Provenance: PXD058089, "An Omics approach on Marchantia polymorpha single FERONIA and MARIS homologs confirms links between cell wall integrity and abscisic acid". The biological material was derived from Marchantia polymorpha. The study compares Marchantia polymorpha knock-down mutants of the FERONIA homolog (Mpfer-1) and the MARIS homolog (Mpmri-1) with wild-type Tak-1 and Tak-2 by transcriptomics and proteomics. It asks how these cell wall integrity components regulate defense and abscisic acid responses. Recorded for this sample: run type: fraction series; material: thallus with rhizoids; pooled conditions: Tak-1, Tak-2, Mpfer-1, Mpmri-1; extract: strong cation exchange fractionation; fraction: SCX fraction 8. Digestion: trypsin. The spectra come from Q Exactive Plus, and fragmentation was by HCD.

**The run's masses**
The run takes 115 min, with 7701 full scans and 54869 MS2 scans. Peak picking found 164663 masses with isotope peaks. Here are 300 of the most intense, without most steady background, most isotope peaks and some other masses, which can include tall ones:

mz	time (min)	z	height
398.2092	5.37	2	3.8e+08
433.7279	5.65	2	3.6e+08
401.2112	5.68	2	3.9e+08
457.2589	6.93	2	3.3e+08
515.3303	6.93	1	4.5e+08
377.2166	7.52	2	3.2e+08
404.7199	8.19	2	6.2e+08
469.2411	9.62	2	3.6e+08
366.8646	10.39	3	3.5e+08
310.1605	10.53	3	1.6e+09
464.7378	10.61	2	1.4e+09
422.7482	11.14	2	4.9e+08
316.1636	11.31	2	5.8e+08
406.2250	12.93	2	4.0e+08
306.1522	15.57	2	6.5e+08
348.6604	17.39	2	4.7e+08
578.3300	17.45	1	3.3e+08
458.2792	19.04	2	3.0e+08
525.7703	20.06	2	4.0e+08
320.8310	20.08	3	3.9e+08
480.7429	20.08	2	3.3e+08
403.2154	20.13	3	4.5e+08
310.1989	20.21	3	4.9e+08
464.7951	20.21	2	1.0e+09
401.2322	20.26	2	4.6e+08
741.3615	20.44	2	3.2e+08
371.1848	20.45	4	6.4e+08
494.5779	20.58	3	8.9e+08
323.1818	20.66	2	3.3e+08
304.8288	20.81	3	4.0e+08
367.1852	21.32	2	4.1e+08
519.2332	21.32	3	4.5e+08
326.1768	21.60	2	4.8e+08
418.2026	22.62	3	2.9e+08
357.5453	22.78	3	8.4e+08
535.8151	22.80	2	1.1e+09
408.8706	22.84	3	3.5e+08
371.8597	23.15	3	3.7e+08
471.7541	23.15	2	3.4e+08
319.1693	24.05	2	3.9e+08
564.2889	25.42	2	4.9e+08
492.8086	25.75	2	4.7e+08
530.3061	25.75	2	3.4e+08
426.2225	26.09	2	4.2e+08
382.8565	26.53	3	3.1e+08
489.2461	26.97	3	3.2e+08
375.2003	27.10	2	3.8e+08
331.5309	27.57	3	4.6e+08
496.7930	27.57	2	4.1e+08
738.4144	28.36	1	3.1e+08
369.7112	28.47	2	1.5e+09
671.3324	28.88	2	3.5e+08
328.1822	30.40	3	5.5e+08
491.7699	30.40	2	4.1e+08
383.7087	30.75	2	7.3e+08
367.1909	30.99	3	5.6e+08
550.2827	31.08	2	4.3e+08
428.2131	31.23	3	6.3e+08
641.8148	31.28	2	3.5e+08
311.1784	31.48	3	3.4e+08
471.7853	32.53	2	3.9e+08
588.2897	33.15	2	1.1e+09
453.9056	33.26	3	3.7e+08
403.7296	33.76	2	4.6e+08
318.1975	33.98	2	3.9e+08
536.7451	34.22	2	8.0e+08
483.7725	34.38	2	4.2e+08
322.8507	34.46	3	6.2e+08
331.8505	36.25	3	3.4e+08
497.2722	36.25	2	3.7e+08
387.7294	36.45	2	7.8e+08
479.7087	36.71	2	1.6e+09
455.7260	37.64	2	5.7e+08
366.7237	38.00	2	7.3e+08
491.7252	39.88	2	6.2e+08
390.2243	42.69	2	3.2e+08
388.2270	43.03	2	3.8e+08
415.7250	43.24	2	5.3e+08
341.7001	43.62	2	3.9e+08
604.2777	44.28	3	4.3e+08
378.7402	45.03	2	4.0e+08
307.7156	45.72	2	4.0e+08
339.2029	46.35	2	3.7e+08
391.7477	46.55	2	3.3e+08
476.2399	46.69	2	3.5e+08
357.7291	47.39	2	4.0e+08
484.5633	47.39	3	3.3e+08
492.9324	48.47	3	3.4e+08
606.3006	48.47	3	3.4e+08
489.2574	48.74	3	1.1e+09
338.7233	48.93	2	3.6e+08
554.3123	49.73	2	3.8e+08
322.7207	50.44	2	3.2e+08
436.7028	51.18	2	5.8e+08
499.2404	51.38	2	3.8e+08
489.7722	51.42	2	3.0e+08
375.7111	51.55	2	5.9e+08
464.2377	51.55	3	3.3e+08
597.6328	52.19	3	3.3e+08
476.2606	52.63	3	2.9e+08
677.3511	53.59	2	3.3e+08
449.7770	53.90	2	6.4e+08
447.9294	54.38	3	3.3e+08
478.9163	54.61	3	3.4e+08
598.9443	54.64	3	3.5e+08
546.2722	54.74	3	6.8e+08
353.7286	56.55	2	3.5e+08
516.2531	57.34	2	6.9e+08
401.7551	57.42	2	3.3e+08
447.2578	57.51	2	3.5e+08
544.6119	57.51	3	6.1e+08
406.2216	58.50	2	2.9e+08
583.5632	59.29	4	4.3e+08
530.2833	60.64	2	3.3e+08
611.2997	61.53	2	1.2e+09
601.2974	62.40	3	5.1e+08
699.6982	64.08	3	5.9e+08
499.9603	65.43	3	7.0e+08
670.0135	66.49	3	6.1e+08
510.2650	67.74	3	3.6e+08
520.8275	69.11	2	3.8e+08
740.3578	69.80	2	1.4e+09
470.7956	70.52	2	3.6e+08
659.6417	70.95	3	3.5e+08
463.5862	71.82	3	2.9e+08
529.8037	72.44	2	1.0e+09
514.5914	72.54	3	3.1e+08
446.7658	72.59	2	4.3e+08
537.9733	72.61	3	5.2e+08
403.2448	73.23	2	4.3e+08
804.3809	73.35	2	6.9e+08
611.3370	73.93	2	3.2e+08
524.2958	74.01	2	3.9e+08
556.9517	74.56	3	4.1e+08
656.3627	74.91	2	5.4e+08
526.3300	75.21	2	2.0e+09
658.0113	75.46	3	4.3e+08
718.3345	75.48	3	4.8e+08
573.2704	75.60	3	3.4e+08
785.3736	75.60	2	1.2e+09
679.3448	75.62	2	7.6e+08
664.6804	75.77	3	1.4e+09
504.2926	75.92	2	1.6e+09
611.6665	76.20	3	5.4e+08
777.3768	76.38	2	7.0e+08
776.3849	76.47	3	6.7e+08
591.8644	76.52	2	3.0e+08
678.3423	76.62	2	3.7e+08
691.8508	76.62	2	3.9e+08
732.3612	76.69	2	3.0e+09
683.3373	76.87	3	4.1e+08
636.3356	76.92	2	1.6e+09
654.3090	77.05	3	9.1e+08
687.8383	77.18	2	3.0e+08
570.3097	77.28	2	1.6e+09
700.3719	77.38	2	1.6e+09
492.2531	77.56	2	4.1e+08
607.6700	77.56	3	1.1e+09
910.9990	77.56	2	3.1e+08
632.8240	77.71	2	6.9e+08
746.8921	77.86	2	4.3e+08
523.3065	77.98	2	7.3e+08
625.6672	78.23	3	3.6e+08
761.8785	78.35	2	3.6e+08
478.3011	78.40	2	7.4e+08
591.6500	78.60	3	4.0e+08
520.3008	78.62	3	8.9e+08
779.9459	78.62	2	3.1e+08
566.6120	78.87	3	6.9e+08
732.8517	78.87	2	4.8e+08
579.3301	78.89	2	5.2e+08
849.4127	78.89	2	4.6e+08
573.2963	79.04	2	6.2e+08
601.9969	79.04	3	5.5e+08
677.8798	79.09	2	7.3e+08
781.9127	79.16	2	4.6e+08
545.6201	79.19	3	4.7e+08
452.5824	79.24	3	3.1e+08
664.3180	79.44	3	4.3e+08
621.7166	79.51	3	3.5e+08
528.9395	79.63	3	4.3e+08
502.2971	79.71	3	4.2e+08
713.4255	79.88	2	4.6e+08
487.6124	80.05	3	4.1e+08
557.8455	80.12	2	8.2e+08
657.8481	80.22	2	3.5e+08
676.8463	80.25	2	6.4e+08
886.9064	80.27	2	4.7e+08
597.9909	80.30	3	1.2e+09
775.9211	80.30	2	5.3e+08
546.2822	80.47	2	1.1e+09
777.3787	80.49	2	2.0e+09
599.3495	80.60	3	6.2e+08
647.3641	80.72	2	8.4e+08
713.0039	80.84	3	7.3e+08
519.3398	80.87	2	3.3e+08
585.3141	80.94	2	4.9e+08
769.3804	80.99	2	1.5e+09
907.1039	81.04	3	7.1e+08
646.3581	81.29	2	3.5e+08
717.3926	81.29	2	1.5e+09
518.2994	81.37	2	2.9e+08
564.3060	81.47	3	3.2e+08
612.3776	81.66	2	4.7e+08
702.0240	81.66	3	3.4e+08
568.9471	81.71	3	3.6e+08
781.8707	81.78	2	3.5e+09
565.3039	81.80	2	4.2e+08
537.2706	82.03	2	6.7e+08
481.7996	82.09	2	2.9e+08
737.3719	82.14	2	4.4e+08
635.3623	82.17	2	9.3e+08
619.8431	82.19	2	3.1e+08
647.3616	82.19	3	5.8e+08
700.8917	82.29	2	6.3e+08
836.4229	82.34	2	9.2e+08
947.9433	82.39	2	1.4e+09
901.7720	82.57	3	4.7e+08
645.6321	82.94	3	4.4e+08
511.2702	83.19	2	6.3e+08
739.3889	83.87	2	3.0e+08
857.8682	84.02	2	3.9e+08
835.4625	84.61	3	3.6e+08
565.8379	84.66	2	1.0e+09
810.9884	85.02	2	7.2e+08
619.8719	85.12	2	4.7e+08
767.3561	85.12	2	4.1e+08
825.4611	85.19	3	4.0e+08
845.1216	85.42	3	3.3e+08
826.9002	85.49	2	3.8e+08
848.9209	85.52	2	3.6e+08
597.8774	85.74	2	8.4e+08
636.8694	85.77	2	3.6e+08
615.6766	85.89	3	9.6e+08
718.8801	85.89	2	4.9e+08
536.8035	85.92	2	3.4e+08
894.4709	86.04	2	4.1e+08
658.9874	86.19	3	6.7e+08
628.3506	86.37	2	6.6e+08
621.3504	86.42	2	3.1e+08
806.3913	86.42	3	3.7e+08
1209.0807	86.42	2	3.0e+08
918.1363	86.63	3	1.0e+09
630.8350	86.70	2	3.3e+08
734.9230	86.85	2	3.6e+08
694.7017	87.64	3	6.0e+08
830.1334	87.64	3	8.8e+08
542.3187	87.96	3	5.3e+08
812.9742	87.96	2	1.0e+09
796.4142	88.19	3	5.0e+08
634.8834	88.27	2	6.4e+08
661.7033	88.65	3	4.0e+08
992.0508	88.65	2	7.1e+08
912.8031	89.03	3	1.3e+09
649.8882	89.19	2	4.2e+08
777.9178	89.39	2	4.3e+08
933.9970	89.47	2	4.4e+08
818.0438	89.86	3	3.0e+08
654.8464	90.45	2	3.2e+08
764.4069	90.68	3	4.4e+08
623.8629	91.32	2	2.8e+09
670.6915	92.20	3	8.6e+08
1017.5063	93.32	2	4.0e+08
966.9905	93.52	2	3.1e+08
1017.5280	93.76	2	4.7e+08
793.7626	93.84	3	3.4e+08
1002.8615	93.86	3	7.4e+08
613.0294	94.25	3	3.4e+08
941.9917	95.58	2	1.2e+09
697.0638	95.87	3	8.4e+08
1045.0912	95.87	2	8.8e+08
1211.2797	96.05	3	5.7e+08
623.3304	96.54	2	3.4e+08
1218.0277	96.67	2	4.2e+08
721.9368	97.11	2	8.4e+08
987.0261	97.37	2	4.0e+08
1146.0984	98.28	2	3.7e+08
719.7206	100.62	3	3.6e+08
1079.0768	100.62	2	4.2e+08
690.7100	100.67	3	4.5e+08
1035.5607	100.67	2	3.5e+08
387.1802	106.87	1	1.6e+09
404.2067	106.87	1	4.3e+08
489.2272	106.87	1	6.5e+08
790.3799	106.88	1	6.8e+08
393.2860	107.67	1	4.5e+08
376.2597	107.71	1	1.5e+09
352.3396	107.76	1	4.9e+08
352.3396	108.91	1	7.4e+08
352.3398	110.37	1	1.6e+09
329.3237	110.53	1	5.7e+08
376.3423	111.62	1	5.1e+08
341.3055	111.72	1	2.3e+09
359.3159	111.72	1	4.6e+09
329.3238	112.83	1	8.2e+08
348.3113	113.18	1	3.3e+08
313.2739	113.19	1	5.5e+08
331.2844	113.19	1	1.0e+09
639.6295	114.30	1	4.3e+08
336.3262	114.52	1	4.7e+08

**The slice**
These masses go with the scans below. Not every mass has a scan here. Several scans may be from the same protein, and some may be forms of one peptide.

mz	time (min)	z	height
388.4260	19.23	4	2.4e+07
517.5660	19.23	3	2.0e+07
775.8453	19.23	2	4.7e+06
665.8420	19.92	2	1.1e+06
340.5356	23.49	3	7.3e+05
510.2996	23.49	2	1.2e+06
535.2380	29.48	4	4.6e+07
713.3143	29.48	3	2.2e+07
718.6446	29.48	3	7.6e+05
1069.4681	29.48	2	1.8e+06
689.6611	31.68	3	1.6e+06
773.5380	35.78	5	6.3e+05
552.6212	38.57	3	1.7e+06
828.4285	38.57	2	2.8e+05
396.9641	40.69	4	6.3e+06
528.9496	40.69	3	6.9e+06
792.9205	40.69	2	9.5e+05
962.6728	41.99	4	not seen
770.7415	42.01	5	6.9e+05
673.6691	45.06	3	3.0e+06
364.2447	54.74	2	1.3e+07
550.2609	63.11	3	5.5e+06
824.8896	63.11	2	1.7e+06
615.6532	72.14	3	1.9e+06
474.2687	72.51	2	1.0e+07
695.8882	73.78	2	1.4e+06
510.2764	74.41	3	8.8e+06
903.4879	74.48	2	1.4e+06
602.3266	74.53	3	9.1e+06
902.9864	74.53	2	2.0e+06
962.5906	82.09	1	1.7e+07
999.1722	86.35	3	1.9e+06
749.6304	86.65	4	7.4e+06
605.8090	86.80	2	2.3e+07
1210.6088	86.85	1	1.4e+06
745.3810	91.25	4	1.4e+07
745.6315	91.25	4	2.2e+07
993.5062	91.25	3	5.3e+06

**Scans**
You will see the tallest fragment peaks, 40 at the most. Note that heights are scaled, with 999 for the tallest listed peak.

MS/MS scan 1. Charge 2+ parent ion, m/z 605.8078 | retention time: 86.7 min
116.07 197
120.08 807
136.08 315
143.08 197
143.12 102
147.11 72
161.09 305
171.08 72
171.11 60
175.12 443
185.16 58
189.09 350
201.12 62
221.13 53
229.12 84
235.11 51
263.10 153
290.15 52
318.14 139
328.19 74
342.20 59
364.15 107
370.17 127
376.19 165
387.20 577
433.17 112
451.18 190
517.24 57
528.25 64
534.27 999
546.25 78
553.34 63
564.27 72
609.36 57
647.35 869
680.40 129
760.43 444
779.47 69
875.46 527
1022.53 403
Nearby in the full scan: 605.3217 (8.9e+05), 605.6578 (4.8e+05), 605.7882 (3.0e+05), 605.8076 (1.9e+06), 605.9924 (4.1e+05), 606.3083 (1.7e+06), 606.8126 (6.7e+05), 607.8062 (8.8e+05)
Possible peptides:
- STFDLLFPDR - 99%
Protein: Chitin-binding type-1 domain-containing protein (Mp_4g01780, A0AAF6B5A4)
Annotation: 534.27 [y_4], 647.35 [y_5], 120.08 [imm. F], 387.20 [y_3], 875.46 [y_7], 760.43 [y_6], 175.12 [y_1], 1022.53 [y_8], 189.09 [b_2], 161.09 [a_2], 451.18 [b_4], 376.19 [internal-FDL], 263.10 [internal-FD], 318.14 [b_3-H2O], 370.17 [y_3-NH3], 433.17 [b_4-H2O], 364.15 [internal-TFD], 229.12 [internal-DL], 546.25 [b_5-H2O], 171.08 [b_2-H2O], 564.27 [b_5], 201.12 [internal-DL-CO], 342.20 [internal-DLL], 517.24 [y_4-NH3], 290.15 [y_2], 235.11 [internal-FD-CO]

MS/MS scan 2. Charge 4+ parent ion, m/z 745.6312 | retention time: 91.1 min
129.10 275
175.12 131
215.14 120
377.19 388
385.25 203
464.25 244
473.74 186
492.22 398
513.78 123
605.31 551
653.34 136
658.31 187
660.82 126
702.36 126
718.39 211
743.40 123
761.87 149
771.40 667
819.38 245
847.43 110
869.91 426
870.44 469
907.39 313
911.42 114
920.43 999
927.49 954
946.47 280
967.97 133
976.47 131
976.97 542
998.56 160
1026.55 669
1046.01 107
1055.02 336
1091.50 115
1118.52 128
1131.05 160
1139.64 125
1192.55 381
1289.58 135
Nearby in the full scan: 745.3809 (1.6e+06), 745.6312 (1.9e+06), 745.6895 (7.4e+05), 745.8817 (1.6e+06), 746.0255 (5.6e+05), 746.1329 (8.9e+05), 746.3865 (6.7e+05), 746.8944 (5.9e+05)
Possible peptides:
- LREDGSLVGVLTTDTTKTDEEILDMAR picked at isotope +1 - 99%
Protein: Carbamoyl phosphate synthase small chain, chloroplastic (AXG93_3846s1130, A0A176VJ68)
Annotation: 920.43 [y_16^2], 927.49 [b_9], 1026.55 [b_10], 771.40 [b_7], 605.31 [y_5], 976.97 [y_17^2], 869.91 [y_15^2], 492.22 [y_4], 377.19 [y_3], 1192.55 [y_10], 1055.02 [y_19^2], 819.38 [y_14^2], 464.25 [b_9^2], 718.39 [y_6], 658.31 [b_6], 998.56 [a_10], 1131.05 [b_21^2], 761.87 [y_13^2], 967.97 [y_17-H2O^2], 976.47 [y_8], 175.12 [y_1], 660.82 [y_11^2], 1139.64 [b_11], 743.40 [a_7], 513.78 [b_10^2], 215.14 [internal-LT], 1091.50 [y_9], 911.42 [y_16-H2O^2], 847.43 [y_7], 1046.01 [y_19-H2O^2]

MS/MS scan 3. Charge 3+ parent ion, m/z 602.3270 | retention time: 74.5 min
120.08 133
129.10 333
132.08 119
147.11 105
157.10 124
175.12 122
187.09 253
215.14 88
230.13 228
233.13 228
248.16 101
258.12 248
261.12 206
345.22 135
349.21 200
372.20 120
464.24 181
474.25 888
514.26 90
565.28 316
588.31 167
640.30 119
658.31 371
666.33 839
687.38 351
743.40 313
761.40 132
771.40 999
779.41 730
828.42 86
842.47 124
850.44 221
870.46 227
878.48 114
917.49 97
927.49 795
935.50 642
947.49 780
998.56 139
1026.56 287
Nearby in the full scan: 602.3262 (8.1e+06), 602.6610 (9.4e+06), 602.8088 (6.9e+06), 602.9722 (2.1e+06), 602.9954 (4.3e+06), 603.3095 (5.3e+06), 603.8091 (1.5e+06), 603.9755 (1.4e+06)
Possible peptides:
- LREDGSLVGVLTTDTTK - 99%
Protein: Carbamoyl phosphate synthase small chain, chloroplastic (AXG93_3846s1130, A0A176VJ68)
Annotation: 771.40 [b_7], 666.33 [y_6], 927.49 [b_9], 779.41 [y_7], 935.50 [y_9], 658.31 [b_6], 129.10 [y_1-H2O], 565.28 [y_5], 743.40 [a_7], 1026.56 [b_10], 870.46 [b_8], 349.21 [y_3], 464.24 [y_4], 998.56 [a_10], 761.40 [y_7-H2O], 842.47 [a_8], 157.10 [internal-VG], 640.30 [b_6-H2O], 878.48 [y_8], 147.11 [y_1], 248.16 [y_2], 917.49 [y_9-H2O], 514.26 [b_4], 215.14 [internal-LT]

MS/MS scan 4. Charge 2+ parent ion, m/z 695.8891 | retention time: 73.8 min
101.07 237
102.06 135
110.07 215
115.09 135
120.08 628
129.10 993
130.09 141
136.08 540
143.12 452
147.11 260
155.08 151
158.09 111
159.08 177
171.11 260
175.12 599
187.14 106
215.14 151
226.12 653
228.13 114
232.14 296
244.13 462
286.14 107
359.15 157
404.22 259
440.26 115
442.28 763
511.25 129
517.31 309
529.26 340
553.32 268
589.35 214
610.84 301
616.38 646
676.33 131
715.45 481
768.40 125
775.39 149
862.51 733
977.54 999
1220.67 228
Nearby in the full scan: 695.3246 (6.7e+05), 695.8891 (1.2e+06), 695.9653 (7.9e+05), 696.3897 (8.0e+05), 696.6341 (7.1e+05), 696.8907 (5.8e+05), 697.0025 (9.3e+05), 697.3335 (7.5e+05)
Possible peptides:
- GIDKDFVVLSAAR - 99%
Protein: Plasma membrane ATPase (Mp_3g12390, A0AAF6B024)
Annotation: 977.54 [y_9], 862.51 [y_8], 616.38 [y_6], 120.08 [imm. F], 175.12 [y_1], 715.45 [y_7], 244.13 [internal-DK], 143.12 [a_2], 529.26 [b_5], 517.31 [y_5], 610.84 [y_11^2], 553.32 [y_10^2], 171.11 [b_2], 404.22 [y_4], 1220.67 [y_11], 159.08 [internal-SA], 359.15 [internal-DKD], 775.39 [b_7], 676.33 [b_6], 511.25 [b_5-H2O], 158.09 [y_1-NH3]

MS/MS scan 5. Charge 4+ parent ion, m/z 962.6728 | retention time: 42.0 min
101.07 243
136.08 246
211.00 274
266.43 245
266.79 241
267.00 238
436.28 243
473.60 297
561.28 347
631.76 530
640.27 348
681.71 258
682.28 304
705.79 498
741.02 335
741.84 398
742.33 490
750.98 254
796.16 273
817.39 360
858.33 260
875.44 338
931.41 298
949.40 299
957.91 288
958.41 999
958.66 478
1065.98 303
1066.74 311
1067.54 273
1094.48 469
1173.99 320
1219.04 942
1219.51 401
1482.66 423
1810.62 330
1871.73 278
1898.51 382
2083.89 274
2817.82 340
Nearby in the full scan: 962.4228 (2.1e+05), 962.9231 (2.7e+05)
Possible peptides:
- QDQQQDDRQHMPAQEYHQTPQYYNQQGNQSR picked at isotope +1 - 60%
- something unlisted - 40%
Protein: K Homology domain-containing protein (Mp_3g07780, A0AAF6AYH1), if the peptide is right
Annotation: 1219.04 [y_20^2], 631.76 [b_10-NH3^2], 705.79 [b_11^2], 742.33 [y_12^2 13C], 1094.48 [y_9], 1482.66 [y_12], 741.84 [y_12^2], 817.39 [y_7], 640.27 [b_10^2], 561.28 [y_5], 1173.99 [b_19-H2O^2], 957.91 [prec-H2O^4], 858.33 [b_7], 136.08 [imm. Y], 101.07 [a_1]

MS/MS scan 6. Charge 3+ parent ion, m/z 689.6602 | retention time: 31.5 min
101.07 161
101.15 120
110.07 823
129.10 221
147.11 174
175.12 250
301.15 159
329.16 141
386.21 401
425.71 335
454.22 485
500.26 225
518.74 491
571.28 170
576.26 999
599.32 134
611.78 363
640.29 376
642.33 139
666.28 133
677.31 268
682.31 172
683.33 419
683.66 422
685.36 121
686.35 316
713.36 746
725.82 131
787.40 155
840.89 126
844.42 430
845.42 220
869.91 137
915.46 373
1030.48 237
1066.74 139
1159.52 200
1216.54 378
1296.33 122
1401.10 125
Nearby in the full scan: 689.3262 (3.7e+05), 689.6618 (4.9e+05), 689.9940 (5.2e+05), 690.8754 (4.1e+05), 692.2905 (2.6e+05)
Possible peptides: not identified

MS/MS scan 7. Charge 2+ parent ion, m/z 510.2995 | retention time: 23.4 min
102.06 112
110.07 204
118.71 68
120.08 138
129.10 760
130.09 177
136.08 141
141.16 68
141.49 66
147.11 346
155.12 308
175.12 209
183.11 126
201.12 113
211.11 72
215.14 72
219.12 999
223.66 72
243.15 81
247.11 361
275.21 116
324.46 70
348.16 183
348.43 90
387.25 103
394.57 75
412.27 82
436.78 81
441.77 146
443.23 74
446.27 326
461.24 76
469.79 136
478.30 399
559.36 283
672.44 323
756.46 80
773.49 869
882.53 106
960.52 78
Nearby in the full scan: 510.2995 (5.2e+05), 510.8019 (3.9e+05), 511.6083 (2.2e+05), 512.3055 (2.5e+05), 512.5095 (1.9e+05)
Possible peptides:
- M[Oxidation]VTLIGNKK - 99%
Protein: K Homology domain-containing protein (Mp_3g07780, A0AAF6AYH1)
Annotation: 219.12 [a_2], 773.49 [y_7], 129.10 [y_1-H2O], 478.30 [prec-CH4SO^2], 247.11 [b_2], 147.11 [y_1], 446.27 [y_4], 672.44 [y_6], 559.36 [y_5], 348.16 [b_3], 130.09 [y_1-NH3], 183.11 [b_2-CH4SO], 275.21 [y_2], 201.12 [internal-VT], 387.25 [y_7^2], 436.78 [y_8^2], 243.15 [internal-NK], 756.46 [y_7-NH3], 461.24 [b_4], 443.23 [b_4-H2O], 215.14 [internal-TL]

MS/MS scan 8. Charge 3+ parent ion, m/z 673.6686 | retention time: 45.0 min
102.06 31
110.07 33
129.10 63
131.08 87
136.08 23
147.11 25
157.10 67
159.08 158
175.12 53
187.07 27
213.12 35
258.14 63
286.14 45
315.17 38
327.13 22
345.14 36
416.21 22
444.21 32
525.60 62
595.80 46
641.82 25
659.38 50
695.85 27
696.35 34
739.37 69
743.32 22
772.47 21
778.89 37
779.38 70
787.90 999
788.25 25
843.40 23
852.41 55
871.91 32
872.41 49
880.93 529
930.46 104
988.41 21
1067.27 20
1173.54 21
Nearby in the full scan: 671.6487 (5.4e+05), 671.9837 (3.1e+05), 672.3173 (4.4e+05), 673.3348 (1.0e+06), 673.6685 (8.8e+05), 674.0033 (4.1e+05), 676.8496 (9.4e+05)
Possible peptides:
- SAVGEPSSISSAESANVNRR picked at isotope +1 - 90%
Protein: C2H2-type domain-containing protein (AXG93_2294s1380, A0A176WEI8)
Annotation: 787.90 [y_15^2], 880.93 [y_17^2], 159.08 [b_2], 930.46 [y_18^2], 131.08 [a_2], 779.38 [y_15-NH3^2], 739.37 [y_14^2], 157.10 [internal-VG], 258.14 [b_3], 129.10 [internal-VG-CO], 852.41 [y_16^2], 175.12 [y_1], 872.41 [y_17-NH3^2], 595.80 [y_11^2], 286.14 [internal-VGE], 315.17 [b_4], 778.89 [y_15-H2O^2], 696.35 [y_13^2 13C], 444.21 [b_5], 102.06 [imm. E], 187.07 [internal-GE], 695.85 [y_13^2], 416.21 [a_5]

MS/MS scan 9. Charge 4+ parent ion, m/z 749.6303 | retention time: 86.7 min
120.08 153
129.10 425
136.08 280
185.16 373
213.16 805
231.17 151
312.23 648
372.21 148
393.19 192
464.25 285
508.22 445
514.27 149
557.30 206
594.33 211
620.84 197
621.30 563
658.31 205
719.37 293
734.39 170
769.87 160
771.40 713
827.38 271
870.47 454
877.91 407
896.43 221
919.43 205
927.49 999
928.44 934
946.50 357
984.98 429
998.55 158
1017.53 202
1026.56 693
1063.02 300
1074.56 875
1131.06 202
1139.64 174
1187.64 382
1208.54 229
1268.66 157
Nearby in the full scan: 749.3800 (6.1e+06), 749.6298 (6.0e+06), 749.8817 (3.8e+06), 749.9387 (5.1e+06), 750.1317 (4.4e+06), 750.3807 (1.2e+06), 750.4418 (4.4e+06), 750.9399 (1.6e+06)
Possible peptides:
- LREDGSLVGVLTTDTTKTDEEILDM[Oxidation]AR picked at isotope +1 - 99%
Protein: Carbamoyl phosphate synthase small chain, chloroplastic (AXG93_3846s1130, A0A176VJ68)
Annotation: 927.49 [b_9], 928.44 [y_16^2], 213.16 [internal-LV], 771.40 [b_7], 1026.56 [b_10], 621.30 [y_5], 870.47 [b_8], 508.22 [y_4], 984.98 [y_17^2], 877.91 [y_15^2], 185.16 [internal-LV-CO], 1063.02 [y_19^2], 464.25 [b_9^2], 827.38 [y_14^2], 1208.54 [y_10], 896.43 [y_16-CH4SO^2], 557.30 [y_5-CH4SO], 658.31 [b_6], 919.43 [y_16-H2O^2], 1131.06 [b_21^2], 620.84 [b_12^2], 393.19 [y_3], 1139.64 [b_11], 734.39 [y_6], 769.87 [y_13^2]

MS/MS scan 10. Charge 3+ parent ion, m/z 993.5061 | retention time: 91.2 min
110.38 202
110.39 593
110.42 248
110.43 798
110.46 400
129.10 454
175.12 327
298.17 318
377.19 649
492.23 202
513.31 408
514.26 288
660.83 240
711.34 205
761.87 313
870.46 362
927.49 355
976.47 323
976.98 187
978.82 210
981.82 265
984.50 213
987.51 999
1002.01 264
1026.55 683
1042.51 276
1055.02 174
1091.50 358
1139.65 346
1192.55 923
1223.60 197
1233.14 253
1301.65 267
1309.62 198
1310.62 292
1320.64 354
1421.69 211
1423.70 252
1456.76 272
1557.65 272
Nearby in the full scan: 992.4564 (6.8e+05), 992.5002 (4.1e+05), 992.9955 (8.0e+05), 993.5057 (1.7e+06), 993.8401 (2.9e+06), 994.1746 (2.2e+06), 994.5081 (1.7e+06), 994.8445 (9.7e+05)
Compared with scan 3, this peptide measures about 1173.54 Da heavier. Recurring here: scan 3's b_4, b_8, b_9 and b_10. Moved by the same mass: that scan's y_1 to 1320.64 (y_11 here), y_2 to 1421.69 (y_12 here).
Possible peptides:
- LREDGSLVGVLTTDTTKTDEEILDMAR - 99%
Protein: Carbamoyl phosphate synthase small chain, chloroplastic (AXG93_3846s1130, A0A176VJ68)
Annotation: 987.51 [prec-H2O^3], 1192.55 [y_10], 1026.55 [b_10], 377.19 [y_3], 870.46 [b_8], 1091.50 [y_9], 927.49 [b_9], 1320.64 [y_11], 1139.65 [b_11], 175.12 [y_1], 976.47 [y_8], 761.87 [y_13^2], 514.26 [b_4], 1456.76 [b_14], 1301.65 [b_24^2], 1002.01 [b_19^2], 1233.14 [y_23^2], 660.83 [y_11^2], 1421.69 [y_12], 711.34 [y_12^2], 492.23 [y_4], 976.98 [y_17^2], 1055.02 [y_19^2]

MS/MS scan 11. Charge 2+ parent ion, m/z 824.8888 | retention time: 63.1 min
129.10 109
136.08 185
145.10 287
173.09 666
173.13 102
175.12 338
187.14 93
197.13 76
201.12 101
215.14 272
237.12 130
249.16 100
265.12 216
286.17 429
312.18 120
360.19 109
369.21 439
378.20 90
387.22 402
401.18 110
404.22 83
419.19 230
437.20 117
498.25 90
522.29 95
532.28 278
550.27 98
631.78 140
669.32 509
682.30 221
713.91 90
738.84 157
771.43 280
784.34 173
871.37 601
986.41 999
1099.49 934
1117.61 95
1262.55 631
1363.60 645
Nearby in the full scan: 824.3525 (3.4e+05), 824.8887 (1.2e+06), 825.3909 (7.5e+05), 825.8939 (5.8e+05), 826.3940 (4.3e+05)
Possible peptides:
- TAITYIDSDGNWHR - 99%
Protein: Plasma membrane ATPase (Mp_3g12390, A0AAF6B024)
Annotation: 986.41 [y_8], 1099.49 [y_9], 173.09 [b_2], 1363.60 [y_11], 1262.55 [y_10], 871.37 [y_7], 669.32 [y_5], 369.21 [b_4-H2O], 286.17 [b_3], 387.22 [b_4], 175.12 [y_1], 145.10 [a_2], 532.28 [b_5-H2O], 215.14 [internal-IT], 682.30 [y_11^2], 265.12 [internal-TY], 136.08 [imm. Y], 784.34 [y_6], 738.84 [y_12^2], 631.78 [y_10^2], 237.12 [internal-TY-CO], 312.18 [y_2], 360.19 [internal-ITY-H2O], 187.14 [internal-IT-CO], 498.25 [y_3], 378.20 [internal-ITY], 197.13 [internal-IT-H2O]

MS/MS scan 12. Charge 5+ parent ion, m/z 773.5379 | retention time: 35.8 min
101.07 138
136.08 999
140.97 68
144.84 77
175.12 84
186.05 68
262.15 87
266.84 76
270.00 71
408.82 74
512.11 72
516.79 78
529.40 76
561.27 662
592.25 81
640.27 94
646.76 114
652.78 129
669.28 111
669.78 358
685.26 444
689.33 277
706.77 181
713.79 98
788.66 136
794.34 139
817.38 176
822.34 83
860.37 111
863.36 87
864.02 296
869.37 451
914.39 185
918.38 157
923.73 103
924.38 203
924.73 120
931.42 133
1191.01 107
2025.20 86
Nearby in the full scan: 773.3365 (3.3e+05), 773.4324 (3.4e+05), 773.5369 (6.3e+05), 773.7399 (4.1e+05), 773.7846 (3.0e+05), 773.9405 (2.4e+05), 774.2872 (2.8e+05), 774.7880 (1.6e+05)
Possible peptides:
- QDQQQDDRQHM[Oxidation]PAQEYHQTPQYYNQQGNQSR picked at isotope +1 - 80%
- something unlisted - 20%
Protein: K Homology domain-containing protein (Mp_3g07780, A0AAF6AYH1), if the peptide is right
Annotation: 136.08 [imm. Y], 561.27 [y_5], 869.37 [b_21^3], 689.33 [y_6], 914.39 [y_8-NH3], 817.38 [y_7], 794.34 [b_19^3], 101.07 [a_1], 931.42 [y_8], 1191.01 [b_19^2], 923.73 [b_22^3], 713.79 [b_11^2], 640.27 [b_10^2], 262.15 [y_2], 175.12 [y_1]

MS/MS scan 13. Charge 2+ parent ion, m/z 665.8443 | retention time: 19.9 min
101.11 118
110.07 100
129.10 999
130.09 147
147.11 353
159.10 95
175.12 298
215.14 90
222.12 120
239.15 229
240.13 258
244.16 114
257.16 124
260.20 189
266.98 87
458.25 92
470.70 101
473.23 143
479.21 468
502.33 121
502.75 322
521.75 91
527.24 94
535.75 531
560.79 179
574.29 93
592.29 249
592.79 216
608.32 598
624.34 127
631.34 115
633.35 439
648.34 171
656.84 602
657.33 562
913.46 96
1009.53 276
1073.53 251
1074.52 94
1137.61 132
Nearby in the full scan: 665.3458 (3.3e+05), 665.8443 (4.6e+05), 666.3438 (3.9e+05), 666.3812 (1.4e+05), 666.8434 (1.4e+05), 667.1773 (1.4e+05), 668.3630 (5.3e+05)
Possible peptides:
- KQTDM[Oxidation]AHELIK picked at isotope +1 - 95%
Protein: K Homology domain-containing protein (Mp_3g07780, A0AAF6AYH1)
Annotation: 129.10 [y_1-H2O], 656.84 [prec-NH3^2], 535.75 [b_9^2], 479.21 [b_8^2], 633.35 [prec-CH4SO^2], 147.11 [y_1], 1009.53 [y_9-CH4SO], 240.13 [b_2-NH3], 1073.53 [y_9], 592.29 [b_10^2], 239.15 [b_2-H2O], 592.79 [y_10-NH3^2], 260.20 [y_2], 130.09 [y_1-NH3], 473.23 [b_4], 257.16 [b_2], 502.33 [y_4], 101.11 [a_1], 470.70 [b_8-NH3^2], 110.07 [imm. H], 527.24 [b_9-NH3^2]

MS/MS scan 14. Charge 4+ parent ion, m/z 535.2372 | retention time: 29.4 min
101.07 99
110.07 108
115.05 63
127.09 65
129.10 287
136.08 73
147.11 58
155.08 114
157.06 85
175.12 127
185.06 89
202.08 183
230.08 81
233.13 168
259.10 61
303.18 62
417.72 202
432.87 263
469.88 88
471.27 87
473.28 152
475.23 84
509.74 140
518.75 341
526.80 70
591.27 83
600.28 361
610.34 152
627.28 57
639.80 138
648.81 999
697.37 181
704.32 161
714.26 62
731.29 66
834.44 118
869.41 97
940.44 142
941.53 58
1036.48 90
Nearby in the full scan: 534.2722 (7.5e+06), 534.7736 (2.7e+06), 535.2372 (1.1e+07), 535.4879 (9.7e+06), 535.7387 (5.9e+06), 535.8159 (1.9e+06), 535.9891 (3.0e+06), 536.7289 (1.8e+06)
Possible peptides:
- SNGPENDQPYSDHSHGIQR - 99%
Protein: K Homology domain-containing protein (Mp_3g07780, A0AAF6AYH1)
Annotation: 648.81 [y_11^2], 600.28 [y_10^2], 518.75 [y_9^2], 432.87 [y_11^3], 417.72 [y_7^2], 202.08 [b_2], 697.37 [y_6], 233.13 [y_6^3], 704.32 [y_12-NH3^2], 473.28 [y_4], 610.34 [y_5], 509.74 [y_9-H2O^2], 639.80 [y_11-H2O^2], 175.12 [y_1], 834.44 [y_7], 155.08 [internal-GP], 110.07 [imm. H], 101.07 [imm. Q], 1036.48 [y_9], 185.06 [b_2-NH3], 475.23 [y_8^2], 591.27 [y_10-H2O^2], 230.08 [internal-ND], 136.08 [imm. Y], 127.09 [internal-GP-CO], 714.26 [b_7], 303.18 [y_2], 259.10 [b_3], 627.28 [y_16^3]

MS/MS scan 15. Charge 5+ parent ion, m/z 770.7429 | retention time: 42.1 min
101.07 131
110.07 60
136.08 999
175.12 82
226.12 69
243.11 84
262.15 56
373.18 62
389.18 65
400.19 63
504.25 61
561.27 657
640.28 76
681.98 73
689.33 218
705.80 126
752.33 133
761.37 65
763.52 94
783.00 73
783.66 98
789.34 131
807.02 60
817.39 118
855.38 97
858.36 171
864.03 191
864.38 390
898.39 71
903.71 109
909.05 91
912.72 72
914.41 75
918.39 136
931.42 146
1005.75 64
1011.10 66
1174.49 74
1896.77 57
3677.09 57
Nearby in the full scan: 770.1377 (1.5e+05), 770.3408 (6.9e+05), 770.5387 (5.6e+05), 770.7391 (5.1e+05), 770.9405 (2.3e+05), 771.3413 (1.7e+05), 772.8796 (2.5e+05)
Possible peptides:
- QDQQQDDRQHMPAQEYHQTPQYYNQQGNQSR picked at isotope +3 - 90%
Protein: K Homology domain-containing protein (Mp_3g07780, A0AAF6AYH1)
Annotation: 136.08 [imm. Y], 561.27 [y_5], 689.33 [y_6], 864.03 [b_21^3], 931.42 [y_8], 918.39 [b_15^2], 101.07 [a_1], 705.80 [b_11^2], 817.39 [y_7], 243.11 [internal-NQ], 175.12 [y_1], 640.28 [b_10^2], 914.41 [y_8-NH3], 1174.49 [b_19-NH3^2], 226.12 [internal-PQ], 400.19 [y_7-H2O^2], 373.18 [y_3-NH3], 504.25 [y_4], 110.07 [imm. H], 262.15 [y_2]

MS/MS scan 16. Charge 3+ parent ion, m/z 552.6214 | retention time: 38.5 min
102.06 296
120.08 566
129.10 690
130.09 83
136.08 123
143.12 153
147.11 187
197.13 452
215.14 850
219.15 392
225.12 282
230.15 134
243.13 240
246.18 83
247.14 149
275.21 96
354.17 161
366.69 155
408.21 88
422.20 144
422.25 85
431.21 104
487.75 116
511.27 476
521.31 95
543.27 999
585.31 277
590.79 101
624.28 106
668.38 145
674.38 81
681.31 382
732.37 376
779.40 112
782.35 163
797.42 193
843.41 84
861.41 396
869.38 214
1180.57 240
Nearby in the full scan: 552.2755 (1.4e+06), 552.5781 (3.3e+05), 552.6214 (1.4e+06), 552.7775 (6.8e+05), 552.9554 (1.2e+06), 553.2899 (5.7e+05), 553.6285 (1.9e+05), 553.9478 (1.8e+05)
Possible peptides:
- VFTKPTISTGSESSSK - 99%
Protein: C2H2-type domain-containing protein (AXG93_2294s1380, A0A176WEI8)
Annotation: 129.10 [y_1-H2O], 120.08 [imm. F], 219.15 [a_2], 681.31 [y_7], 102.06 [imm. E], 1180.57 [y_12], 869.38 [y_9], 147.11 [y_1], 782.35 [y_8], 247.14 [b_2], 624.28 [y_6], 590.79 [y_12^2], 408.21 [y_4], 130.09 [y_1-NH3], 674.38 [b_6]

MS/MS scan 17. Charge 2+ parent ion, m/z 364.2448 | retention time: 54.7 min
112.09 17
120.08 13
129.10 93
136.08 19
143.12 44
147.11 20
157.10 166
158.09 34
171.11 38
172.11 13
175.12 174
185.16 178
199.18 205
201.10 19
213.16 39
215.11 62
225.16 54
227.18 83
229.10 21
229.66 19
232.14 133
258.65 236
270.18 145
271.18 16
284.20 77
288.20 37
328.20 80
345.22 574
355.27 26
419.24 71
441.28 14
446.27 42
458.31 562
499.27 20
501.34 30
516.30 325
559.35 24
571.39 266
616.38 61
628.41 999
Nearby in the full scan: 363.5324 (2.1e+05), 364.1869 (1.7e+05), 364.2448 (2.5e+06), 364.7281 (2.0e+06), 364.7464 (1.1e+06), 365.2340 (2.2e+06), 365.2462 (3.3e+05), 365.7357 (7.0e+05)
Possible peptides:
- VGLIIGR - 99%
Protein: K Homology domain-containing protein (Mp_3g07780, A0AAF6AYH1)
Annotation: 628.41 [y_6], 345.22 [y_3], 458.31 [y_4], 571.39 [y_5], 199.18 [internal-LI-CO], 175.12 [y_1], 157.10 [b_2], 270.18 [b_3], 232.14 [y_2], 129.10 [a_2], 227.18 [internal-LI], 328.20 [y_3-NH3], 284.20 [internal-GLI], 215.11 [y_2-NH3], 143.12 [internal-GL-CO], 171.11 [internal-GL], 158.09 [y_1-NH3], 229.66 [y_4^2], 112.09 [imm. R-NH3], 441.28 [y_4-NH3]

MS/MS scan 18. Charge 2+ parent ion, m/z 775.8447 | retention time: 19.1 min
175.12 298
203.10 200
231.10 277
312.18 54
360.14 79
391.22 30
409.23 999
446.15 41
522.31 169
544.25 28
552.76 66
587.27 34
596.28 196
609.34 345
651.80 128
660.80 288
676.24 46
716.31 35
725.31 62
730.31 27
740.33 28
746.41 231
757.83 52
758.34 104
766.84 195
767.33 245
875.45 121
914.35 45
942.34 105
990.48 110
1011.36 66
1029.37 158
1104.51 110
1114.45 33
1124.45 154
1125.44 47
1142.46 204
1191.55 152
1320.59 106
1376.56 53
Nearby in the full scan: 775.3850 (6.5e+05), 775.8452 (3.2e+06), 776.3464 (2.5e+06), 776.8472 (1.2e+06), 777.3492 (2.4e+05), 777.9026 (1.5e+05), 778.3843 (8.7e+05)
Possible peptides:
- TEESNDEHSLPHR - 99%
Protein: K Homology domain-containing protein (Mp_3g07780, A0AAF6AYH1)
Annotation: 409.23 [y_3], 609.34 [y_5], 175.12 [y_1], 660.80 [y_11^2], 231.10 [b_2], 767.33 [prec-NH3^2], 746.41 [y_6], 1142.46 [b_10], 203.10 [a_2], 596.28 [y_10^2], 766.84 [prec-H2O^2], 522.31 [y_4], 1029.37 [b_9], 1124.45 [b_10-H2O], 1191.55 [y_10], 651.80 [y_11-H2O^2], 875.45 [y_7], 990.48 [y_8], 1104.51 [y_9], 1320.59 [y_11], 942.34 [b_8], 360.14 [b_3], 552.76 [y_9^2], 1011.36 [b_9-H2O], 725.31 [y_12^2], 312.18 [y_2], 1376.56 [b_12], 1125.44 [b_10-NH3], 676.24 [b_6], 914.35 [a_8], 446.15 [internal-ESND], 716.31 [y_12-H2O^2], 587.27 [y_10-H2O^2], 391.22 [y_3-H2O], 544.25 [y_9-NH3^2]

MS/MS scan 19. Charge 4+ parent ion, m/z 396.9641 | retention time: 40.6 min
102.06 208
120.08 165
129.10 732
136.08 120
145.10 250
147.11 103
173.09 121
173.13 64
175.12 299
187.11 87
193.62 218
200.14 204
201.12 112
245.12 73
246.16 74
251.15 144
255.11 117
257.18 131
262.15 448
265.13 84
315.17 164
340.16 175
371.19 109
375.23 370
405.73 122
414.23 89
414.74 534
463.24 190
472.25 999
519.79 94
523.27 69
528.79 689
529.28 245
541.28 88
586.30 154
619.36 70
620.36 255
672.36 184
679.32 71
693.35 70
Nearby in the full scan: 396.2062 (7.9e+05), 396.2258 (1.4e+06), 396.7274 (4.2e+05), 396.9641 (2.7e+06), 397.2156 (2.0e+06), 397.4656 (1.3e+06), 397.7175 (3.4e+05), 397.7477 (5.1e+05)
Possible peptides:
- AKDVDLDRPAELSR - 99%
Protein: Casein kinase substrate phosphoprotein PP28 domain-containing protein (AXG93_4012s1310, A0A176VJY9)
Annotation: 472.25 [y_8^2], 528.79 [y_9^2], 414.74 [y_7^2], 262.15 [y_2], 375.23 [y_3], 175.12 [y_1], 102.06 [imm. E], 200.14 [b_2], 463.24 [y_8-H2O^2], 672.36 [y_6], 315.17 [b_3], 586.30 [y_10^2], 405.73 [y_7-H2O^2], 201.12 [internal-LS], 519.79 [y_9-H2O^2], 414.23 [b_4], 541.28 [b_10^2], 265.13 [b_5^2], 245.12 [y_2-NH3], 693.35 [y_12^2], 173.13 [internal-LS-CO]

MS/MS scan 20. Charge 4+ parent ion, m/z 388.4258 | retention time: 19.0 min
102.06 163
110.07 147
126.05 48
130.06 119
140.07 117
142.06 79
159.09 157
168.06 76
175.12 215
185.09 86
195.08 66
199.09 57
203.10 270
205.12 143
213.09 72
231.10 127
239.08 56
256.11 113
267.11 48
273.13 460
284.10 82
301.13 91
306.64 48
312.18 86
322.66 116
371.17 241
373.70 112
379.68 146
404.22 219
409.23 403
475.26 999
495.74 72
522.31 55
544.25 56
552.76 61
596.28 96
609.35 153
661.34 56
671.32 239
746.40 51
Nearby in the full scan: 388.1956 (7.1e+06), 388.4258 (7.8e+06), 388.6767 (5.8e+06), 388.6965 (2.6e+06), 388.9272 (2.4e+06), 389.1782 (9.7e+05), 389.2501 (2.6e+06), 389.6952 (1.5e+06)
Same neutral mass as scan 18, at another charge and at about the same time. The peaks in common include scan 18's y_1, y_2, y_3, y_4, y_5, y_6, y_9^2 and y_10^2.
Possible peptides:
- TEESNDEHSLPHR - 99%
Protein: K Homology domain-containing protein (Mp_3g07780, A0AAF6AYH1)
Annotation: 409.23 [y_3], 203.10 [a_2], 175.12 [y_1], 102.06 [imm. E], 609.35 [y_5], 110.07 [imm. H], 205.12 [y_3^2], 231.10 [b_2], 373.70 [y_6^2], 596.28 [y_10^2], 312.18 [y_2], 213.09 [b_2-H2O], 495.74 [y_8^2], 552.76 [y_9^2], 544.25 [y_9-NH3^2], 522.31 [y_4], 746.40 [y_6]

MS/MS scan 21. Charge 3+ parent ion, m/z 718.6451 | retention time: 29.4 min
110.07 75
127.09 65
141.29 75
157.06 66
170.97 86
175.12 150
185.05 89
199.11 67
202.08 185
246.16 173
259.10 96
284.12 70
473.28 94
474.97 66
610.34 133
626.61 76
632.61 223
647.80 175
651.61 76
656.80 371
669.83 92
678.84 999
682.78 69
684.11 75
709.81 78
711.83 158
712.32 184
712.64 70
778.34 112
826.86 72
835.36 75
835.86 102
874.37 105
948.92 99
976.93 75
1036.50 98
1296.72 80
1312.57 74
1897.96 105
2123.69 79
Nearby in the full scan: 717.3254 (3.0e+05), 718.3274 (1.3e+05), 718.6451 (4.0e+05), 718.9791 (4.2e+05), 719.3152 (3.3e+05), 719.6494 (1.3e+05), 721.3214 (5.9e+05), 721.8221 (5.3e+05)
Against scan 14, this peptide measures about 15.99 Da heavier. Shared peaks include scan 14's b_2, b_3, y_1, y_4, y_5 and y_9. Shifted by that mass, divided by the ion's charge: that scan's y_11^2 to 656.80, y_16^3 to 632.61.
Possible peptides:
- SNGPENDQP[Oxidation]YSDHSHGIQR - 55%
- SNGPENDQPYSDH[Oxidation]SHGIQR - 20%
- something unlisted - 25%
The doubt is over which residue is modified.
Protein: K Homology domain-containing protein (Mp_3g07780, A0AAF6AYH1), if the peptide is right
Annotation, assuming the first: 656.80 [y_11^2], 632.61 [y_16^3], 202.08 [b_2], 712.32 [y_12-NH3^2], 647.80 [y_11-H2O^2], 711.83 [y_12-H2O^2], 175.12 [y_1], 610.34 [y_5], 778.34 [y_13^2], 835.86 [y_14^2 13C], 1036.50 [y_9], 259.10 [b_3], 473.28 [y_4], 185.05 [b_2-NH3], 110.07 [imm. H], 835.36 [y_14^2], 976.93 [y_17^2], 826.86 [y_14-NH3^2], 284.12 [internal-GPE], 712.64 [prec-H2O^3]

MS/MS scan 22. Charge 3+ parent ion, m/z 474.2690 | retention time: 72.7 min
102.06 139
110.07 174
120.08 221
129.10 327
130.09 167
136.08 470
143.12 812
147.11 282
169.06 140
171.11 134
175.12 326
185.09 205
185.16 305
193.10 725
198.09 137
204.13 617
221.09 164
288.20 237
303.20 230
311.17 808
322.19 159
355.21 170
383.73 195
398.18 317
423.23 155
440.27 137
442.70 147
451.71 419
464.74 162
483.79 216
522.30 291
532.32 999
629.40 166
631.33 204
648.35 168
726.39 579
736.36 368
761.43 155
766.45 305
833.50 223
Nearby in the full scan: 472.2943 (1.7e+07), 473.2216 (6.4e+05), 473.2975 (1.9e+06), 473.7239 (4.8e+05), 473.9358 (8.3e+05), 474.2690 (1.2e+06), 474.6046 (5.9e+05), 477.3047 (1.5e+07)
Possible peptides:
- EGGIPSIHNVLVGK picked at isotope +1 - 99%
Protein: Chitin-binding type-1 domain-containing protein (Mp_4g01780, A0AAF6B5A4)
Annotation: 532.32 [y_10^2], 204.13 [y_2], 129.10 [y_1-H2O], 766.45 [y_7], 147.11 [y_1], 303.20 [y_3], 483.79 [y_9^2], 383.73 [y_7^2], 110.07 [imm. H], 648.35 [internal-PSIHNV], 130.09 [y_1-NH3], 629.40 [y_6], 169.06 [b_2-H2O], 102.06 [a_1], 440.27 [y_8^2]

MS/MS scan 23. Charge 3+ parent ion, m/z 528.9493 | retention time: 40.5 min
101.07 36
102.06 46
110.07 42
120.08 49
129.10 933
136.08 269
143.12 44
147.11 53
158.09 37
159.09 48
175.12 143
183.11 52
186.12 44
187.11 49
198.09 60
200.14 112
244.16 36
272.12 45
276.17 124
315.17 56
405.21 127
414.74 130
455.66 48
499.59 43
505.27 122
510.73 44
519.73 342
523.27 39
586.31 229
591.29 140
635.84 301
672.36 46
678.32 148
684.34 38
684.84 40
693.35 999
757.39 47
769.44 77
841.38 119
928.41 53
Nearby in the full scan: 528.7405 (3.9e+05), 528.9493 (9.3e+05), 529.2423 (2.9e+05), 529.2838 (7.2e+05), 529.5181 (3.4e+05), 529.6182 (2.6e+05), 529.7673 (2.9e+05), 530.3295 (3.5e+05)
Same neutral mass as scan 19, in a different charge state and at about the same time. The peaks in common include that scan's b_2, b_3, y_1, y_6, y_7^2, y_10^2 and y_12^2.
Possible peptides:
- AKDVDLDRPAELSR - 99%
Protein: Casein kinase substrate phosphoprotein PP28 domain-containing protein (AXG93_4012s1310, A0A176VJY9)
Annotation: 693.35 [y_12^2], 635.84 [y_11^2], 586.31 [y_10^2], 175.12 [y_1], 414.74 [y_7^2], 505.27 [y_13^3], 200.14 [b_2], 315.17 [b_3], 183.11 [b_2-NH3], 757.39 [y_13^2], 102.06 [imm. E], 672.36 [y_6], 684.84 [y_12-NH3^2], 523.27 [prec-NH3^3], 684.34 [y_12-H2O^2], 158.09 [y_1-NH3]

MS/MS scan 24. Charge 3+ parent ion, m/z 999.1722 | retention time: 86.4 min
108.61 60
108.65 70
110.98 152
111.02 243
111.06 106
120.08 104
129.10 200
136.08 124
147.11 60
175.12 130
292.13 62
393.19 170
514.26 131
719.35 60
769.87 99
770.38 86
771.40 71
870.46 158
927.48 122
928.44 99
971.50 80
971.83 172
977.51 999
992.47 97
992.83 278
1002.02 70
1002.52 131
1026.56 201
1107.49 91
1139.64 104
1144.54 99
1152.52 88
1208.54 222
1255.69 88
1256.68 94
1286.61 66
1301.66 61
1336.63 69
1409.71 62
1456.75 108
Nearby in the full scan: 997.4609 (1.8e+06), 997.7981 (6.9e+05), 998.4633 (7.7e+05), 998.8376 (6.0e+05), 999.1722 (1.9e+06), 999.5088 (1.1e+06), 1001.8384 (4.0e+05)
Possible peptides:
- LREDGSLVGVLTTDTTKTDEEILDM[Oxidation]AR picked at isotope +1 - 99%
Protein: Carbamoyl phosphate synthase small chain, chloroplastic (AXG93_3846s1130, A0A176VJ68)
Annotation: 977.51 [prec-CH4SO^3], 992.83 [prec-H2O^3], 1208.54 [y_10], 1026.56 [b_10], 393.19 [y_3], 870.46 [b_8], 514.26 [b_4], 1002.52 [b_19^2 13C], 175.12 [y_1], 927.48 [b_9], 1456.75 [b_14], 1139.64 [b_11], 769.87 [y_13^2], 928.44 [y_16^2], 1144.54 [y_10-CH4SO], 992.47 [y_8], 1107.49 [y_9], 771.40 [b_7], 1002.02 [b_19^2], 1336.63 [y_11], 1301.66 [b_24^2], 719.35 [y_12^2]

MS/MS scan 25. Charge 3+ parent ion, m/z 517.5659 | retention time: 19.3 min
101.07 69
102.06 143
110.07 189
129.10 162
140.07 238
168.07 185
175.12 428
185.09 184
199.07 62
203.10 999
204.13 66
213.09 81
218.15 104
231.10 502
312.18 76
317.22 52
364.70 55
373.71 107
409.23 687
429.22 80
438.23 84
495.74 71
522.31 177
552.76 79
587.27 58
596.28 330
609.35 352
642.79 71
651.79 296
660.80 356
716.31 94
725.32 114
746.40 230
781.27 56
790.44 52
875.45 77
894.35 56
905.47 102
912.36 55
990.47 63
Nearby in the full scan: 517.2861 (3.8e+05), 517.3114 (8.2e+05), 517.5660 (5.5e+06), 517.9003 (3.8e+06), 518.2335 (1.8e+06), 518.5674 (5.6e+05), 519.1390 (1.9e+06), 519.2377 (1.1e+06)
The same neutral mass as scan 18, in a different charge state and at about the same time. Shared peaks include scan 18's y_5, y_6, y_7, y_8, y_9^2, y_10^2, y_11^2 and y_12^2.
Possible peptides:
- TEESNDEHSLPHR - 99%
Protein: K Homology domain-containing protein (Mp_3g07780, A0AAF6AYH1)
Annotation: 203.10 [a_2], 409.23 [y_3], 231.10 [b_2], 175.12 [y_1], 660.80 [y_11^2], 609.35 [y_5], 596.28 [y_10^2], 651.79 [y_11-H2O^2], 746.40 [y_6], 110.07 [imm. H], 522.31 [y_4], 102.06 [imm. E], 725.32 [y_12^2], 373.71 [y_6^2], 716.31 [y_12-H2O^2], 438.23 [y_7^2], 213.09 [b_2-H2O], 429.22 [y_7-H2O^2], 552.76 [y_9^2], 875.45 [y_7], 312.18 [y_2], 495.74 [y_8^2], 990.47 [y_8], 587.27 [y_10-H2O^2], 364.70 [y_6-H2O^2]

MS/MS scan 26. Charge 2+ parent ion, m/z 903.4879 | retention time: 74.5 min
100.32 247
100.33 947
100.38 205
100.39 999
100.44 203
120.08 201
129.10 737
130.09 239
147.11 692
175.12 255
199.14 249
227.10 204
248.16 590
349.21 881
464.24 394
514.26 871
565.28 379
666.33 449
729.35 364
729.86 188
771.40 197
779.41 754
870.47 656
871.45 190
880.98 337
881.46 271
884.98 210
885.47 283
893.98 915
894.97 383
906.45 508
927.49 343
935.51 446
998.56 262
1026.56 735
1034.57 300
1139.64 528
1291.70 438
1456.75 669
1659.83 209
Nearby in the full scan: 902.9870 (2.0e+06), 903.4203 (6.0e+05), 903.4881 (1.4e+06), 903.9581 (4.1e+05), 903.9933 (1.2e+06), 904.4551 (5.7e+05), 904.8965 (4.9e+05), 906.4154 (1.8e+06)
Possible peptides:
- LREDGSLVGVLTTDTTK picked at isotope +1 - 99%
Protein: Carbamoyl phosphate synthase small chain, chloroplastic (AXG93_3846s1130, A0A176VJ68)
Annotation: 893.98 [prec-H2O^2], 349.21 [y_3], 514.26 [b_4], 779.41 [y_7], 129.10 [y_1-H2O], 1026.56 [b_10], 147.11 [y_1], 1456.75 [b_14], 870.47 [b_8], 248.16 [y_2], 1139.64 [b_11], 666.33 [y_6], 935.51 [y_9], 1291.70 [y_13], 464.24 [y_4], 565.28 [y_5], 927.49 [b_9], 1034.57 [y_10], 998.56 [a_10], 130.09 [y_1-NH3], 771.40 [b_7]

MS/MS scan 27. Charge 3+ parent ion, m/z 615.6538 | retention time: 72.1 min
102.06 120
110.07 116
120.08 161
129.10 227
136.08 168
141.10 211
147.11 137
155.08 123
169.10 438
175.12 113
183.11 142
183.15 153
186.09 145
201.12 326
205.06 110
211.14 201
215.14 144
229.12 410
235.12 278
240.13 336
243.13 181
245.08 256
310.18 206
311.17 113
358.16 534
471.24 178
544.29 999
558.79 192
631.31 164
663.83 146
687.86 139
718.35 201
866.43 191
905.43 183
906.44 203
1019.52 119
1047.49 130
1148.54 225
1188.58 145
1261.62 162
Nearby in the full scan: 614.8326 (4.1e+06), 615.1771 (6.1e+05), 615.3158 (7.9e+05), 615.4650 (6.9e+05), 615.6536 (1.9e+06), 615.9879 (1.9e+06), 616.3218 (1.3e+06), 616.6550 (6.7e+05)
Possible peptides:
- IDELILTMEKDPHYK - 99%
Protein: Uncharacterized protein (Mp_4g06660, A0AAF6B742)
Annotation: 544.29 [y_4], 358.16 [b_3], 229.12 [b_2], 201.12 [a_2], 235.12 [internal-PH], 245.08 [internal-DE], 129.10 [y_1-H2O], 1148.54 [y_9], 310.18 [y_2], 866.43 [y_14^2], 243.13 [internal-EL], 471.24 [b_4], 136.08 [imm. Y], 631.31 [y_10^2], 1261.62 [y_10], 215.14 [internal-LT], 687.86 [y_11^2], 147.11 [y_1], 1047.49 [y_8], 102.06 [imm. E], 110.07 [imm. H]

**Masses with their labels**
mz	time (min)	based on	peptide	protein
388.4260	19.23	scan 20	TEESNDEHSLPHR	K Homology domain-containing protein (A0AAF6AYH1)
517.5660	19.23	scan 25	TEESNDEHSLPHR	K Homology domain-containing protein (A0AAF6AYH1)
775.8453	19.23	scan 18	TEESNDEHSLPHR	K Homology domain-containing protein (A0AAF6AYH1)
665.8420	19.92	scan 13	KQTDM[Oxidation]AHELIK picked at isotope +1	K Homology domain-containing protein (A0AAF6AYH1)
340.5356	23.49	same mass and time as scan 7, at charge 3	M[Oxidation]VTLIGNKK	K Homology domain-containing protein (A0AAF6AYH1)
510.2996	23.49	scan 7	M[Oxidation]VTLIGNKK	K Homology domain-containing protein (A0AAF6AYH1)
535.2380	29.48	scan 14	SNGPENDQPYSDHSHGIQR	K Homology domain-containing protein (A0AAF6AYH1)
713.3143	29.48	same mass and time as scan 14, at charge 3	SNGPENDQPYSDHSHGIQR	K Homology domain-containing protein (A0AAF6AYH1)
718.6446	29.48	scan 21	SNGPENDQP[Oxidation]YSDHSHGIQR (uncertain)	K Homology domain-containing protein (A0AAF6AYH1), if the peptide is right
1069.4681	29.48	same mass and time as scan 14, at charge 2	SNGPENDQPYSDHSHGIQR	K Homology domain-containing protein (A0AAF6AYH1)
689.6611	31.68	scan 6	unlabelled	-
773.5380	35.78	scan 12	QDQQQDDRQHM[Oxidation]PAQEYHQTPQYYNQQGNQSR picked at isotope +1 (uncertain)	K Homology domain-containing protein (A0AAF6AYH1), if the peptide is right
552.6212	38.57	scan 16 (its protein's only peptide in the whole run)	VFTKPTISTGSESSSK	C2H2-type domain-containing protein (A0A176WEI8) (rests on one peptide)
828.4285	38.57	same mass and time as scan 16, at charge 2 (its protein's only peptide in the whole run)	VFTKPTISTGSESSSK	C2H2-type domain-containing protein (A0A176WEI8) (rests on one peptide)
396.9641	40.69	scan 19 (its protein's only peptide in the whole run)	AKDVDLDRPAELSR	Casein kinase substrate phosphoprotein PP28 domain-containing protein (A0A176VJY9) (rests on one peptide)
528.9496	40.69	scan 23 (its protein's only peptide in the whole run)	AKDVDLDRPAELSR	Casein kinase substrate phosphoprotein PP28 domain-containing protein (A0A176VJY9) (rests on one peptide)
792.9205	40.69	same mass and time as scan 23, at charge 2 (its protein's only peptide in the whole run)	AKDVDLDRPAELSR	Casein kinase substrate phosphoprotein PP28 domain-containing protein (A0A176VJY9) (rests on one peptide)
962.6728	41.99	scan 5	QDQQQDDRQHMPAQEYHQTPQYYNQQGNQSR picked at isotope +1 (uncertain)	K Homology domain-containing protein (A0AAF6AYH1), if the peptide is right
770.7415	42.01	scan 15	QDQQQDDRQHMPAQEYHQTPQYYNQQGNQSR picked at isotope +3	K Homology domain-containing protein (A0AAF6AYH1)
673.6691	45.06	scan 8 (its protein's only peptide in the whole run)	SAVGEPSSISSAESANVNRR picked at isotope +1	C2H2-type domain-containing protein (A0A176WEI8) (rests on one peptide)
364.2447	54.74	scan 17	VGLIIGR	K Homology domain-containing protein (A0AAF6AYH1)
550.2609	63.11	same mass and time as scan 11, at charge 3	TAITYIDSDGNWHR	Plasma membrane ATPase (A0AAF6B024)
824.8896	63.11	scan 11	TAITYIDSDGNWHR	Plasma membrane ATPase (A0AAF6B024)
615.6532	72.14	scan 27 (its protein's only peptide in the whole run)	IDELILTMEKDPHYK	Uncharacterized protein (A0AAF6B742) (rests on one peptide)
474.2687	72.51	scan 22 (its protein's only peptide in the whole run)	EGGIPSIHNVLVGK picked at isotope +1	Chitin-binding type-1 domain-containing protein (A0AAF6B5A4) (rests on one peptide)
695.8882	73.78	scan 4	GIDKDFVVLSAAR	Plasma membrane ATPase (A0AAF6B024)
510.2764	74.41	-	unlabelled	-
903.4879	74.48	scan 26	LREDGSLVGVLTTDTTK picked at isotope +1	Carbamoyl phosphate synthase small chain, chloroplastic (A0A176VJ68)
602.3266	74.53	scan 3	LREDGSLVGVLTTDTTK	Carbamoyl phosphate synthase small chain, chloroplastic (A0A176VJ68)
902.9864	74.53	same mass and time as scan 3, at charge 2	LREDGSLVGVLTTDTTK	Carbamoyl phosphate synthase small chain, chloroplastic (A0A176VJ68)
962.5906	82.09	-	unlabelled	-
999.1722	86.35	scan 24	LREDGSLVGVLTTDTTKTDEEILDM[Oxidation]AR picked at isotope +1	Carbamoyl phosphate synthase small chain, chloroplastic (A0A176VJ68)
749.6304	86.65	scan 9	LREDGSLVGVLTTDTTKTDEEILDM[Oxidation]AR picked at isotope +1	Carbamoyl phosphate synthase small chain, chloroplastic (A0A176VJ68)
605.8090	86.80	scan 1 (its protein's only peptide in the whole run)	STFDLLFPDR	Chitin-binding type-1 domain-containing protein (A0AAF6B5A4) (rests on one peptide)
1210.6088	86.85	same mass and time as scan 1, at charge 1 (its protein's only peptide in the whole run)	STFDLLFPDR	Chitin-binding type-1 domain-containing protein (A0AAF6B5A4) (rests on one peptide)
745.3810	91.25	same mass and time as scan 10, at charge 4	LREDGSLVGVLTTDTTKTDEEILDMAR	Carbamoyl phosphate synthase small chain, chloroplastic (A0A176VJ68)
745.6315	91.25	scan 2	LREDGSLVGVLTTDTTKTDEEILDMAR picked at isotope +1	Carbamoyl phosphate synthase small chain, chloroplastic (A0A176VJ68)
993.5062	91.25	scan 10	LREDGSLVGVLTTDTTKTDEEILDMAR	Carbamoyl phosphate synthase small chain, chloroplastic (A0A176VJ68)

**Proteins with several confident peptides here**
- Scans 1 and 22: 2 peptides of Chitin-binding type-1 domain-containing protein (Mp_4g01780, A0AAF6B5A4). These scans cover residues 90-99 and 226-239 of its 307 residues.
- Scans 2, 3, 9, 10, 24 and 26: 2 peptides of Carbamoyl phosphate synthase small chain, chloroplastic (AXG93_3846s1130, A0A176VJ68). These scans cover residues 196-222 of its 453 residues.
- Scans 4 and 11: 2 peptides of Plasma membrane ATPase (Mp_3g12390, A0AAF6B024). These scans cover residues 356-368 and 411-424 of its 952 residues.
- Scans 7, 13, 14, 15, 17, 18, 20 and 25: 6 peptides of K Homology domain-containing protein (Mp_3g07780, A0AAF6AYH1). These scans cover residues 84-146, 250-256 and 293-311 of its 542 residues. Scans 5, 12 and 21 may belong here too.
- Scans 8 and 16: 2 peptides of C2H2-type domain-containing protein (AXG93_2294s1380, A0A176WEI8). These scans cover residues 306-321 and 552-571 of its 1153 residues.